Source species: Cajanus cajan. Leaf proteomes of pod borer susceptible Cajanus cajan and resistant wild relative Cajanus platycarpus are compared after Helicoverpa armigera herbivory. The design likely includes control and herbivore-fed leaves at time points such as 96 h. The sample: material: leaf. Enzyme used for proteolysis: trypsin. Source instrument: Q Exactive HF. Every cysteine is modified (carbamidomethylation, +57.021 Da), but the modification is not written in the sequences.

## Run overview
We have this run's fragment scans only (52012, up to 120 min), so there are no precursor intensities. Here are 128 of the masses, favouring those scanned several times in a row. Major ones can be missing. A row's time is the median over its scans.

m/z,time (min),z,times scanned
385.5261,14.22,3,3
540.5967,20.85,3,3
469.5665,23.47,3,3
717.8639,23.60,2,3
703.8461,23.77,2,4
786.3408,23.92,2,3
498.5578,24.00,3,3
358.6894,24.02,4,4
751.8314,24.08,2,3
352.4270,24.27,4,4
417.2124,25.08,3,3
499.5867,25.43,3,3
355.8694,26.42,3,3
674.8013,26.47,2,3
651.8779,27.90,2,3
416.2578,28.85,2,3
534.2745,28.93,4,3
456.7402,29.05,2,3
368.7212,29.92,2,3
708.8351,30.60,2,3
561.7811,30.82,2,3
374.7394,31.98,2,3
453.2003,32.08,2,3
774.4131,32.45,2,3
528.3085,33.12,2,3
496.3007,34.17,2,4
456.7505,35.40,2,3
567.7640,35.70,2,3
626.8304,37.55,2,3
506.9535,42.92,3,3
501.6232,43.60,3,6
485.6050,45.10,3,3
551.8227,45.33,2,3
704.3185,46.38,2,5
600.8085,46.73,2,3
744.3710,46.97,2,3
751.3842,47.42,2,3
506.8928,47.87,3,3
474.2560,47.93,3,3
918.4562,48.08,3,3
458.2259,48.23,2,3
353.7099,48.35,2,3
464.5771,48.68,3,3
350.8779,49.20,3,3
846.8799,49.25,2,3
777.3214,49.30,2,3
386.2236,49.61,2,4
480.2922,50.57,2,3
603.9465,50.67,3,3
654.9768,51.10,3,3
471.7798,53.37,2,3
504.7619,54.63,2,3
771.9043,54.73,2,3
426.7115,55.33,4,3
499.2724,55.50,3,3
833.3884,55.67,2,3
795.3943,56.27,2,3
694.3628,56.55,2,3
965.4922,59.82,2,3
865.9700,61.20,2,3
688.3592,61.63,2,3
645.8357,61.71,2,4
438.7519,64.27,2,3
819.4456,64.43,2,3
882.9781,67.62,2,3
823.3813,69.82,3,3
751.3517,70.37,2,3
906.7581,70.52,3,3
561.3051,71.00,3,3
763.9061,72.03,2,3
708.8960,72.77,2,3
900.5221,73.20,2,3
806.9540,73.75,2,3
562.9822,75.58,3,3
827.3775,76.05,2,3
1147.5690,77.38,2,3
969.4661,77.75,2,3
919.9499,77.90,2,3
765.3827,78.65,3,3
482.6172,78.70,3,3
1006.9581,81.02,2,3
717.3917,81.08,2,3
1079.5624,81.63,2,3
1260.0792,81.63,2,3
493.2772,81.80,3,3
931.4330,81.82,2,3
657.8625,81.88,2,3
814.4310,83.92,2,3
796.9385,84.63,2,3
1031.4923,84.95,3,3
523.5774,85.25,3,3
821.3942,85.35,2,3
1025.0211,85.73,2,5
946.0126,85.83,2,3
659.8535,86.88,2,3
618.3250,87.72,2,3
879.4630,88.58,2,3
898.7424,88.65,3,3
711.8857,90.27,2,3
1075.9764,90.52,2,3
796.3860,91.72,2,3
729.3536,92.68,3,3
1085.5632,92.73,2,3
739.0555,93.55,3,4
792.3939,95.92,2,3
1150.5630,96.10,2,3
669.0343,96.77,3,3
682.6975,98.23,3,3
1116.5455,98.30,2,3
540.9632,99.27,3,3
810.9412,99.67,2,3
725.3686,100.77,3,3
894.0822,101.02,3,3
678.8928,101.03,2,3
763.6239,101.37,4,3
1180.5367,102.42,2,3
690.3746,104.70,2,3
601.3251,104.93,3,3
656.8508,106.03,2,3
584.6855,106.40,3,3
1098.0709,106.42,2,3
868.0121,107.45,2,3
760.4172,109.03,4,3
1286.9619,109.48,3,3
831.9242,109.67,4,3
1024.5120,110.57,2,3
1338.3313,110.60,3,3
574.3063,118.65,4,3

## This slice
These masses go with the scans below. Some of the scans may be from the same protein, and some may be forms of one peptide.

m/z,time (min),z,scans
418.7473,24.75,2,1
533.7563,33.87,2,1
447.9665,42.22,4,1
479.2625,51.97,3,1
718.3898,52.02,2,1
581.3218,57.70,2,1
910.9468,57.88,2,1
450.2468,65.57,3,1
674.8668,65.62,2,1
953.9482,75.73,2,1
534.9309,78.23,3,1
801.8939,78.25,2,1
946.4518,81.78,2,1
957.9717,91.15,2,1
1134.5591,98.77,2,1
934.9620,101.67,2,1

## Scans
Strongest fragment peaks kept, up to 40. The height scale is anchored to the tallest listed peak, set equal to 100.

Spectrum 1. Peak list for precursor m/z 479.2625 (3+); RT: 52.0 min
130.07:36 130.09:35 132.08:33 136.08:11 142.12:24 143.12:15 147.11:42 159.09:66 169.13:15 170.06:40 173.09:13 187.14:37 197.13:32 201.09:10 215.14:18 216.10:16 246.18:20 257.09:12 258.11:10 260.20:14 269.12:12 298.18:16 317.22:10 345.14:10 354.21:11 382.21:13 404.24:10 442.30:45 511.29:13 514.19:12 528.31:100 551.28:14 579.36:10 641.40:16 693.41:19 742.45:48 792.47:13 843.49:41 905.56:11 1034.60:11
Assignments: 147.11 is y1 +K, 246.18 is y2 +V, 442.30 is y4 +PV, 579.36 is y5 +H, 693.41 is y6 +N, 792.47 is y7 +V, 905.56 is y8 +L, 1034.60 is y9 +E, 130.09 is y1-NH3, 514.19 is b4-NH3, 345.14 is internal SQE, 159.09 is Imm-W
Proposed sequence: WSQELVNHPVVK
How sure: 0.99
From: glutathione transferase (KK1_043629, A0A151QYE4)

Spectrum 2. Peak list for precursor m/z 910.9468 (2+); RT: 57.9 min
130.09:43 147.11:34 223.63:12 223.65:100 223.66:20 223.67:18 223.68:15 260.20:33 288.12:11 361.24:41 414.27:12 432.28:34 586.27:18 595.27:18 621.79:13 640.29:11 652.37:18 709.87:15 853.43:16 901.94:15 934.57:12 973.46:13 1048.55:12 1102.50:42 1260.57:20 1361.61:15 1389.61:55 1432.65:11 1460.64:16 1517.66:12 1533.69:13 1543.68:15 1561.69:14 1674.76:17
Assignments: 147.11 is y1 +K, 260.20 is y2 +L, 361.24 is y3 +T, 432.28 is y4 +A, 1048.55 is y10, 652.37 is y12++ +RV, 709.87 is y13++ +D, 853.43 is y16++ +ATD, 288.12 is b3 +DAT, 973.46 is b9, 1102.50 is b10 +E, 595.27 is b11++ +S, 1260.57 is b12 +A, 1389.61 is b13 +E, 1460.64 is b14 +A, 1561.69 is b15 +T, 130.09 is y1-NH3, 414.27 is y4-H2O, 586.27 is b11-H2O++, 621.79 is b12-H2O++, 1543.68 is b15-H2O, 1361.61 is a13, 1432.65 is a14, 1533.69 is a15, 901.94 is parent-H2O++
Proposed sequence: DATDDRVTVESAEATLK
How sure: 0.99
From: a variant or close relative of Isocitrate dehydrogenase [NADP] (KK1_029958, A0A151S0R4)

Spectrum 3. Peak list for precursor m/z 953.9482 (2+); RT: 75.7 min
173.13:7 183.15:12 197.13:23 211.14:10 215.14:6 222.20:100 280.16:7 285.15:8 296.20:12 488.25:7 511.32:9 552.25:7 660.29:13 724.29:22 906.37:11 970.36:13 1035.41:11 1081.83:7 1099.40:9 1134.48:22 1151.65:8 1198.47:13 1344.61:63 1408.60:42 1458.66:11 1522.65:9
Assignments: 552.25 is y4, 724.29 is y6 +GD, 970.36 is y8 +MD, 1099.40 is y9 +E, 1198.47 is y10 +V, 1408.60 is y12 +PI, 1522.65 is y13 +N, 215.14 is b2 +IT, 488.25 is y4-CH4SO, 660.29 is y6-CH4SO, 906.37 is y8-CH4SO, 1035.41 is y9-CH4SO, 1134.48 is y10-CH4SO, 1344.61 is y12-CH4SO, 1458.66 is y13-CH4SO, 197.13 is b2-H2O, 296.20 is b3-H2O, 285.15 is internal VAN
Proposed sequence: ITVANPIVEMDGDEM(ox)TR
How sure: 0.99
From: Isocitrate dehydrogenase [NADP] (KK1_029958, A0A151S0R4)

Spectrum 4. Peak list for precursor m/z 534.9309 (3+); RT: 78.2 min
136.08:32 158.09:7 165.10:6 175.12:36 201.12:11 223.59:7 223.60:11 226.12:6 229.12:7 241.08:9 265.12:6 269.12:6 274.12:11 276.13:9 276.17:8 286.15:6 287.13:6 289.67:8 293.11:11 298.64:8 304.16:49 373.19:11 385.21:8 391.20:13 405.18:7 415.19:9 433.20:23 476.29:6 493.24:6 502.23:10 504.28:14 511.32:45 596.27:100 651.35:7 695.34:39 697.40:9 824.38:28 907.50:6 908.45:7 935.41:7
Assignments: 175.12 is y1 +R, 304.16 is y2 +E, 433.20 is y3 +E, 596.27 is y4 +Y, 298.64 is y4++, 695.34 is y5 +V, 824.38 is y6 +E, 276.17 is b2 +FK, 391.20 is b3 +D, 504.28 is b4 +I, 651.35 is b5 +F, 908.45 is b7 +QE, 158.09 is y1-NH3, 286.15 is y2-H2O, 287.13 is y2-NH3, 415.19 is y3-H2O, 935.41 is y7-NH3, 373.19 is b3-H2O, 476.29 is a4, 201.12 is internal DI-CO, 229.12 is internal DI, 265.12 is internal YE-CO, 276.13 is internal FQ, 293.11 is internal YE, 405.18 is internal FQE, 136.08 is Imm-Y
Proposed sequence: FKDIFQEVYEER
How sure: 0.99
From: a variant or close relative of Isocitrate dehydrogenase [NADP] (KK1_029958, A0A151S0R4)

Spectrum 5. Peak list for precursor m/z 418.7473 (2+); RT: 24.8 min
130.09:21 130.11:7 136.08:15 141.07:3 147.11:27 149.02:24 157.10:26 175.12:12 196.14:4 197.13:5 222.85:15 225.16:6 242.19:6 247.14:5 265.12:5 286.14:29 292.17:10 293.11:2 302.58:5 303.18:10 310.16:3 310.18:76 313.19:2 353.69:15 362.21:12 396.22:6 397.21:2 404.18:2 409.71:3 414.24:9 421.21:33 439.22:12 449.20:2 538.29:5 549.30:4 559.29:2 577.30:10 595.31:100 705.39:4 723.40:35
Assignments: 147.11 is y1 +K, 310.18 is y2 +Y, 439.22 is y3 +E, 538.29 is y4 +V, 595.31 is y5 +G, 723.40 is y6 +K, 362.21 is y6++, 242.19 is b2 +LK, 130.09 is y1-NH3, 292.17 is y2-H2O, 421.21 is y3-H2O, 577.30 is y5-H2O, 705.39 is y6-H2O, 353.69 is y6-NH3++, 225.16 is b2-NH3, 157.10 is internal GV, 265.12 is internal EY-CO, 286.14 is internal GVE, 293.11 is internal EY, 414.24 is internal KGVE, 449.20 is internal GVEY, 136.08 is Imm-Y
Proposed sequence: LKGVEYK
How sure: 0.98
From: glutathione transferase (KK1_043629, A0A151QYE4)

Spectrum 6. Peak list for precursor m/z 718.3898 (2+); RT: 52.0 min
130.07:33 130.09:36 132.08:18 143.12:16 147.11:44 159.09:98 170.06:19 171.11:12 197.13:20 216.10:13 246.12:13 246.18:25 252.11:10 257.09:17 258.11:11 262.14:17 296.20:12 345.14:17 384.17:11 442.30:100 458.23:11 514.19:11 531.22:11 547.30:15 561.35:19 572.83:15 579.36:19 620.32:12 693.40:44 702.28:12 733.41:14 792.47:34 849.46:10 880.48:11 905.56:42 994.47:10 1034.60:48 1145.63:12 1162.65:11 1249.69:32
The same neutral mass as scan 1, in a different charge state and at about the same time. Shared peaks include scan 1's y1, y2, y4, y5, y6, y7, y8 and y9.
Assignments: 147.11 is y1 +K, 246.18 is y2 +V, 442.30 is y4 +PV, 579.36 is y5 +H, 693.40 is y6 +N, 792.47 is y7 +V, 905.56 is y8 +L, 1034.60 is y9 +E, 1162.65 is y10 +Q, 1249.69 is y11 +S, 531.22 is b4, 994.47 is b8, 130.09 is y1-NH3, 1145.63 is y10-NH3, 572.83 is y10-H2O++, 384.17 is b3-H2O, 514.19 is b4-NH3, 246.12 is a2, 197.13 is internal PV, 216.10 is internal SQ, 252.11 is internal NH, 258.11 is internal QE, 296.20 is internal PVV, 345.14 is internal SQE, 458.23 is internal SQEL, 159.09 is Imm-W
Proposed sequence: WSQELVNHPVVK
How sure: 0.99
From: glutathione transferase (KK1_043629, A0A151QYE4)
Another precursor seems to contribute: SADGSHFLTGSLDK/2 at m/z 717.85, with 262.14 is y2, 620.32 is y6, 702.28 is b7, 733.41 is y7, 880.48 is y8

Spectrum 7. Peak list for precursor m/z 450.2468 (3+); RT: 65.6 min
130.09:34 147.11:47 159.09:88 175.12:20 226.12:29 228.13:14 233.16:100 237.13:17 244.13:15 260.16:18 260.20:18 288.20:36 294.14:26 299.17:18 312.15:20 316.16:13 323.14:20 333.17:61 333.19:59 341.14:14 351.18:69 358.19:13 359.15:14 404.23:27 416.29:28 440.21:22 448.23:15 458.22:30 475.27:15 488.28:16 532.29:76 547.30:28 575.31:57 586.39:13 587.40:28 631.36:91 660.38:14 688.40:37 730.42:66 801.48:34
Assignments: 147.11 is y1 +K, 333.19 is y2 +W, 404.23 is y3 +A, 475.27 is y4 +A, 532.29 is y5 +G, 631.36 is y6 +V, 730.42 is y7 +V, 130.09 is y1-NH3, 316.16 is y2-NH3, 351.18 is b6-NH3++, 233.16 is a2, 228.13 is internal VGA, 244.13 is internal DK, 299.17 is internal VGAA, 359.15 is internal DDK, 458.22 is internal DDKV, 159.09 is Imm-W
Proposed sequence: FIDDKVVGAAWK
How sure: 0.99
From: glutathione transferase (KK1_043629, A0A151QYE4)
Another precursor seems to contribute: HVNPVLLSAEIR/3 at m/z 449.93, with 175.12 is y1, 237.13 is b2, 288.20 is y2, 448.23 is b4, 488.28 is y4, 547.30 is b5, 575.31 is y5, 660.38 is b6, 688.40 is y6, 801.48 is y7

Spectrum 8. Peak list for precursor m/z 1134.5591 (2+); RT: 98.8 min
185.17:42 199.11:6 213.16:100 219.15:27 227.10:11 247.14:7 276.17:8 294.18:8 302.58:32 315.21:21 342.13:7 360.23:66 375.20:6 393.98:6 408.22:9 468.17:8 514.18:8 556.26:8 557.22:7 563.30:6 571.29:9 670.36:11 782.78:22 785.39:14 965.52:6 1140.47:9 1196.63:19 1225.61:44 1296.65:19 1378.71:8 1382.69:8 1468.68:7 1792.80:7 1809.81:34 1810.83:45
Assignments: 294.18 is y2 +FK, 408.22 is y3 +N, 571.29 is y4 +Y, 670.36 is y5 +V, 785.39 is y6 +D, 1225.61 is y10, 1296.65 is y11 +A, 1809.81 is y16, 213.16 is b2 +LV, 360.23 is b3 +F, 1792.80 is y16-NH3, 185.17 is a2, 199.11 is internal PT, 219.15 is internal VF-CO, 227.10 is internal PE, 247.14 is internal VF, 342.13 is internal PED, 514.18 is internal PEDGD, 556.26 is internal PTELD, 1810.83 is y16 13C
Proposed sequence: LVFVPEDGDAPTELDVYNFK
How sure: 0.99
From: a variant or close relative of Isocitrate dehydrogenase [NADP] (KK1_029958, A0A151S0R4)

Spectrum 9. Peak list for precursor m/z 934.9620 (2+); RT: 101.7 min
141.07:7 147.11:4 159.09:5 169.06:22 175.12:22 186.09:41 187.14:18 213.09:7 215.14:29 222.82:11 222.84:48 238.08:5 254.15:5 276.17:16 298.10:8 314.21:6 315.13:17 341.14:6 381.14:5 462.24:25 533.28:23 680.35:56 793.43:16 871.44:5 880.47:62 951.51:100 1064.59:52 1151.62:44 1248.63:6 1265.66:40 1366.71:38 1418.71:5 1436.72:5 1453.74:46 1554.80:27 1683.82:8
Assignments: 175.12 is y1 +R, 276.17 is y2 +T, 462.24 is y3 +W, 533.28 is y4 +A, 680.35 is y5 +F, 793.43 is y6 +I, 880.47 is y7 +S, 951.51 is y8 +A, 1064.59 is y9 +I, 1151.62 is y10 +S, 1265.66 is y11 +N, 1366.71 is y12 +T, 1453.74 is y13 +S, 1554.80 is y14 +T, 1683.82 is y15 +E, 186.09 is b2 +GQ, 315.13 is b3 +E, 1248.63 is y11-NH3, 1436.72 is y13-NH3, 169.06 is b2-NH3, 298.10 is b3-NH3, 159.09 is Imm-W
Proposed sequence: GQETSTNSIASIFAWTR
How sure: 0.99
From: a variant or close relative of Isocitrate dehydrogenase [NADP] (KK1_029958, A0A151S0R4)

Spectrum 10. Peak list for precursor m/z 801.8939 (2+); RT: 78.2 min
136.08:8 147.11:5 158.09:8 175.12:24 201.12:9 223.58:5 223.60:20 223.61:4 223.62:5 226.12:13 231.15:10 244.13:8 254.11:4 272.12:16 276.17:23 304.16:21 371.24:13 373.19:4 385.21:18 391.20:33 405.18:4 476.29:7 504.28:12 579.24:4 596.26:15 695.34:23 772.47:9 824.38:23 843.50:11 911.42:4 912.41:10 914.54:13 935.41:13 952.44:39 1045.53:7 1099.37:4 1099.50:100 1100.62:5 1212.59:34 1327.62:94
The same neutral mass as scan 4, in a different charge state and at about the same time. The peaks in common include scan 4's b2, b3, b4, y1, y2, y4, y5 and y6.
Assignments: 175.12 is y1 +R, 304.16 is y2 +E, 596.26 is y4 +YE, 695.34 is y5 +V, 824.38 is y6 +E, 952.44 is y7 +Q, 1099.50 is y8 +F, 1212.59 is y9 +I, 1327.62 is y10 +D, 276.17 is b2 +FK, 391.20 is b3 +D, 504.28 is b4 +I, 158.09 is y1-NH3, 579.24 is y4-NH3, 935.41 is y7-NH3, 373.19 is b3-H2O, 476.29 is a4, 244.13 is internal KD, 405.18 is internal FQE, 136.08 is Imm-Y
Proposed sequence: FKDIFQEVYEER
How sure: 0.99
From: a variant or close relative of Isocitrate dehydrogenase [NADP] (KK1_029958, A0A151S0R4)
Another precursor seems to contribute: SSEEAWAAGGSGILLR/2 at m/z 802.41, with 772.47 is y8, 843.50 is y9, 914.54 is y10, 1100.62 is y11

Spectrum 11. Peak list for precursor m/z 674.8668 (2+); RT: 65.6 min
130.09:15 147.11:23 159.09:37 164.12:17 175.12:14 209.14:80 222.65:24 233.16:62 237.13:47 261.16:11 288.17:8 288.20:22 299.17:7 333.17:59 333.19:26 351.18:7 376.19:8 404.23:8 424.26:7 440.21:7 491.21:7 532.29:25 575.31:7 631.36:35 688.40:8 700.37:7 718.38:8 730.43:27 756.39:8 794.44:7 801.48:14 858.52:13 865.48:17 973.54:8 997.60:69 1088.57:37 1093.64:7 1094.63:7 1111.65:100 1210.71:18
Same neutral mass as scan 7, in a different charge state and at about the same time. Recurring here: scan 7's y1, y2, y3, y5, y6 and y7.
Assignments: 147.11 is y1 +K, 333.19 is y2 +W, 404.23 is y3 +A, 532.29 is y5 +GA, 631.36 is y6 +V, 730.43 is y7 +V, 858.52 is y8 +K, 973.54 is y9 +D, 1088.57 is y10 +D, 261.16 is b2 +FI, 376.19 is b3 +D, 491.21 is b4 +D, 718.38 is b6 +KV, 130.09 is y1-NH3, 700.37 is b6-H2O, 351.18 is b6-NH3++, 233.16 is a2, 299.17 is internal VGAA, 159.09 is Imm-W
Proposed sequence: FIDDKVVGAAWK
How sure: 0.99
From: glutathione transferase (KK1_043629, A0A151QYE4)
Another precursor seems to contribute: HVNPVLLSAEIR/2 at m/z 674.39, with 175.12 is y1, 237.13 is b2, 288.20 is y2, 575.31 is y5, 688.40 is y6, 801.48 is y7, 997.60 is y9, 1111.65 is y10, 1210.71 is y11

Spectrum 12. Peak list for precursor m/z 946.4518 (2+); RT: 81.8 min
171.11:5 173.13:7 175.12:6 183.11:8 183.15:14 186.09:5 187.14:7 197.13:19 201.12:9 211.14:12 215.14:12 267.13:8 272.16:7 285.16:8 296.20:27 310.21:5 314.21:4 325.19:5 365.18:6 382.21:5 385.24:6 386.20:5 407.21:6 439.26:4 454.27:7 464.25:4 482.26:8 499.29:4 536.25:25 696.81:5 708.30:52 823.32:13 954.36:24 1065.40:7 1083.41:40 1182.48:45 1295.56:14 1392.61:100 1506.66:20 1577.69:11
Assignments: 175.12 is y1 +R, 407.21 is y3 +MT, 536.25 is y4 +E, 708.30 is y6 +GD, 823.32 is y7 +D, 954.36 is y8 +M, 1083.41 is y9 +E, 1182.48 is y10 +V, 1295.56 is y11 +I, 1392.61 is y12 +P, 696.81 is y12++, 1506.66 is y13 +N, 1577.69 is y14 +A, 215.14 is b2 +IT, 314.21 is b3 +V, 385.24 is b4 +A, 499.29 is b5 +N, 1065.40 is y9-H2O, 197.13 is b2-H2O, 296.20 is b3-H2O, 482.26 is b5-NH3, 187.14 is a2, 171.11 is internal VA, 173.13 is internal TV-CO, 183.11 is internal TV-H2O, 183.15 is internal PI-CO, 186.09 is internal AN, 201.12 is internal TV, 211.14 is internal PI, 272.16 is internal TVA, 285.16 is internal VAN, 310.21 is internal PIV, 325.19 is internal NPI, 382.21 is internal VANP, 386.20 is internal TVAN, 439.26 is internal PIVE
Proposed sequence: ITVANPIVEMDGDEMTR picked at isotope +1
How sure: 0.99
From: Isocitrate dehydrogenase [NADP] (KK1_029958, A0A151S0R4)

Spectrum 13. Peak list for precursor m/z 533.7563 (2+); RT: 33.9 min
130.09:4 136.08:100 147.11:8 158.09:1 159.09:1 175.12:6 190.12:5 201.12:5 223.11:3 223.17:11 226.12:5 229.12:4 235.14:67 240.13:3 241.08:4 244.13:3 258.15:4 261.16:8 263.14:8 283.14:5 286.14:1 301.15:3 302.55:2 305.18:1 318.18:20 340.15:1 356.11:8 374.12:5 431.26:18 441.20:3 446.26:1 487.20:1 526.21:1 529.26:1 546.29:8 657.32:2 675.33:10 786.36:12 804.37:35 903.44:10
Assignments: 147.11 is y1 +K, 261.16 is y2 +N, 318.18 is y3 +G, 431.26 is y4 +L, 546.29 is y5 +D, 675.33 is y6 +E, 804.37 is y7 +E, 903.44 is y8 +V, 263.14 is b2 +YV, 130.09 is y1-NH3, 244.13 is y2-NH3, 301.15 is y3-NH3, 529.26 is y5-NH3, 657.32 is y6-H2O, 786.36 is y7-H2O, 235.14 is a2, 201.12 is internal VE-CO, 229.12 is internal VE, 286.14 is internal DLG, 356.11 is internal EED-H2O, 374.12 is internal EED, 487.20 is internal EEDL, 136.08 is Imm-Y
Proposed sequence: YVEEDLGNK
How sure: 0.99
From: glutathione transferase (KK1_043629, A0A151QYE4)

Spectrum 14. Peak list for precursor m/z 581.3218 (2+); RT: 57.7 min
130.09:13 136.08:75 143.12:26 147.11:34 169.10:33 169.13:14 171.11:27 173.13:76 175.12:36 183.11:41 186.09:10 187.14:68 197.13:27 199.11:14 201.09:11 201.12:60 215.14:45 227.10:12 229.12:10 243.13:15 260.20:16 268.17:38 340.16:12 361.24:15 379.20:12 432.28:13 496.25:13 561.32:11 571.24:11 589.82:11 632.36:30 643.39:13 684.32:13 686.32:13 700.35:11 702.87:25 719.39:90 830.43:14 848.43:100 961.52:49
Assignments: 147.11 is y1 +K, 260.20 is y2 +L, 361.24 is y3 +T, 432.28 is y4 +A, 561.32 is y5 +E, 632.36 is y6 +A, 719.39 is y7 +S, 848.43 is y8 +E, 961.52 is y9 +I, 201.12 is b2 +VT, 130.09 is y1-NH3, 830.43 is y8-H2O, 183.11 is b2-H2O, 173.13 is a2, 187.14 is internal TI-CO, 197.13 is internal TI-H2O, 201.09 is internal AE, 215.14 is internal TI, 243.13 is internal IE
Proposed sequence: VTIESAEATLK
How sure: 0.99
From: a variant or close relative of Isocitrate dehydrogenase [NADP] (KK1_029958, A0A151S0R4)

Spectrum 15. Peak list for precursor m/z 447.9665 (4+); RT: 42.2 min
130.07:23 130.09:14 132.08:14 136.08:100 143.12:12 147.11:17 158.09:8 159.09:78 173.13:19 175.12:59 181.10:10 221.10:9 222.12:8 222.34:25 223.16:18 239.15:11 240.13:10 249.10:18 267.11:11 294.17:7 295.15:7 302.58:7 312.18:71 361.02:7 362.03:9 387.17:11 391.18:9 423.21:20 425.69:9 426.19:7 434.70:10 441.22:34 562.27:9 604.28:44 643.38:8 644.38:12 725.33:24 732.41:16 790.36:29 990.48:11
Assignments: 175.12 is y1 +R, 312.18 is y2 +H, 441.22 is y3 +E, 604.28 is y4 +Y, 790.36 is y5 +W, 990.48 is y7 +SI, 158.09 is y1-NH3, 294.17 is y2-H2O, 295.15 is y2-NH3, 423.21 is y3-H2O, 387.17 is y5-NH3++, 239.15 is b2-H2O, 240.13 is b2-NH3, 391.18 is b6-H2O++, 434.70 is b7-H2O++, 249.10 is internal EH-H2O, 267.11 is internal EH, 136.08 is Imm-Y, 159.09 is Imm-W
Proposed sequence: QKFEEHSIWYEHR
How sure: 0.99
From: a variant or close relative of Isocitrate dehydrogenase [NADP] (KK1_029958, A0A151S0R4)

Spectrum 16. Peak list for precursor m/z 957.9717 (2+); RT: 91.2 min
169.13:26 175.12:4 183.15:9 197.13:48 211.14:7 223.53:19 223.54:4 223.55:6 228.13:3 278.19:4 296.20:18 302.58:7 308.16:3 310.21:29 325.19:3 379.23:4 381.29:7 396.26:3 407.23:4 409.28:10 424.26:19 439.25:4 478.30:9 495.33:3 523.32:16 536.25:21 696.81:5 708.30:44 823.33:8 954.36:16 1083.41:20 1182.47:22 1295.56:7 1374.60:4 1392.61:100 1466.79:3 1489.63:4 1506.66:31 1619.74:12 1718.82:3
Assignments: 175.12 is y1 +R, 536.25 is y4 +EMT, 708.30 is y6 +GD, 823.33 is y7 +D, 954.36 is y8 +M, 1083.41 is y9 +E, 1182.47 is y10 +V, 1295.56 is y11 +I, 1392.61 is y12 +P, 696.81 is y12++, 1506.66 is y13 +N, 1619.74 is y14 +L, 1718.82 is y15 +V, 197.13 is b2 +VP, 296.20 is b3 +V, 409.28 is b4 +L, 523.32 is b5 +N, 1374.60 is y12-H2O, 1489.63 is y13-NH3, 278.19 is b3-H2O, 169.13 is a2, 381.29 is a4, 495.33 is a5, 183.15 is internal PI-CO, 211.14 is internal PI, 228.13 is internal LN, 310.21 is internal PVL, 325.19 is internal LNP, 424.26 is internal PVLN, 439.25 is internal PIVE
Proposed sequence: VPVLNPIVEMDGDEMTR
How sure: 0.99
From: a variant or close relative of Isocitrate dehydrogenase [NADP] (KK1_029958, A0A151S0R4)

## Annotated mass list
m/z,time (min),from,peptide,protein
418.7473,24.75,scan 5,LKGVEYK,glutathione transferase (A0A151QYE4)
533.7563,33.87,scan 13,YVEEDLGNK,glutathione transferase (A0A151QYE4)
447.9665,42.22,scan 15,QKFEEHSIWYEHR,a variant or close relative of Isocitrate dehydrogenase [NADP] (A0A151S0R4)
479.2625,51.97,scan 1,WSQELVNHPVVK,glutathione transferase (A0A151QYE4)
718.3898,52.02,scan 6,WSQELVNHPVVK,glutathione transferase (A0A151QYE4)
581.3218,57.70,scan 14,VTIESAEATLK,a variant or close relative of Isocitrate dehydrogenase [NADP] (A0A151S0R4)
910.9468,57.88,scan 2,DATDDRVTVESAEATLK,a variant or close relative of Isocitrate dehydrogenase [NADP] (A0A151S0R4)
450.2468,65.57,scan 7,FIDDKVVGAAWK,glutathione transferase (A0A151QYE4)
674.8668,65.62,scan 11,FIDDKVVGAAWK,glutathione transferase (A0A151QYE4)
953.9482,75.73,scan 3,ITVANPIVEMDGDEM(ox)TR,Isocitrate dehydrogenase [NADP] (A0A151S0R4)
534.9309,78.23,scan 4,FKDIFQEVYEER,a variant or close relative of Isocitrate dehydrogenase [NADP] (A0A151S0R4)
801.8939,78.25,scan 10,FKDIFQEVYEER,a variant or close relative of Isocitrate dehydrogenase [NADP] (A0A151S0R4)
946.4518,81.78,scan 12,ITVANPIVEMDGDEMTR picked at isotope +1,Isocitrate dehydrogenase [NADP] (A0A151S0R4)
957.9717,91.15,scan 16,VPVLNPIVEMDGDEMTR,a variant or close relative of Isocitrate dehydrogenase [NADP] (A0A151S0R4)
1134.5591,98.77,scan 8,LVFVPEDGDAPTELDVYNFK,a variant or close relative of Isocitrate dehydrogenase [NADP] (A0A151S0R4)
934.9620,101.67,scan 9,GQETSTNSIASIFAWTR,a variant or close relative of Isocitrate dehydrogenase [NADP] (A0A151S0R4)

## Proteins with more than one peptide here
- Scans 1, 5, 6, 7, 11 and 13: 4 peptides of glutathione transferase (KK1_043629, A0A151QYE4). These scans cover residues 28-43, 103-114 and 190-201 of its 225 residues.
- Scans 2, 3, 4, 8, 9, 10, 12, 14, 15 and 16: 8 peptides of Isocitrate dehydrogenase [NADP] (KK1_029958, A0A151S0R4) or of its close relatives.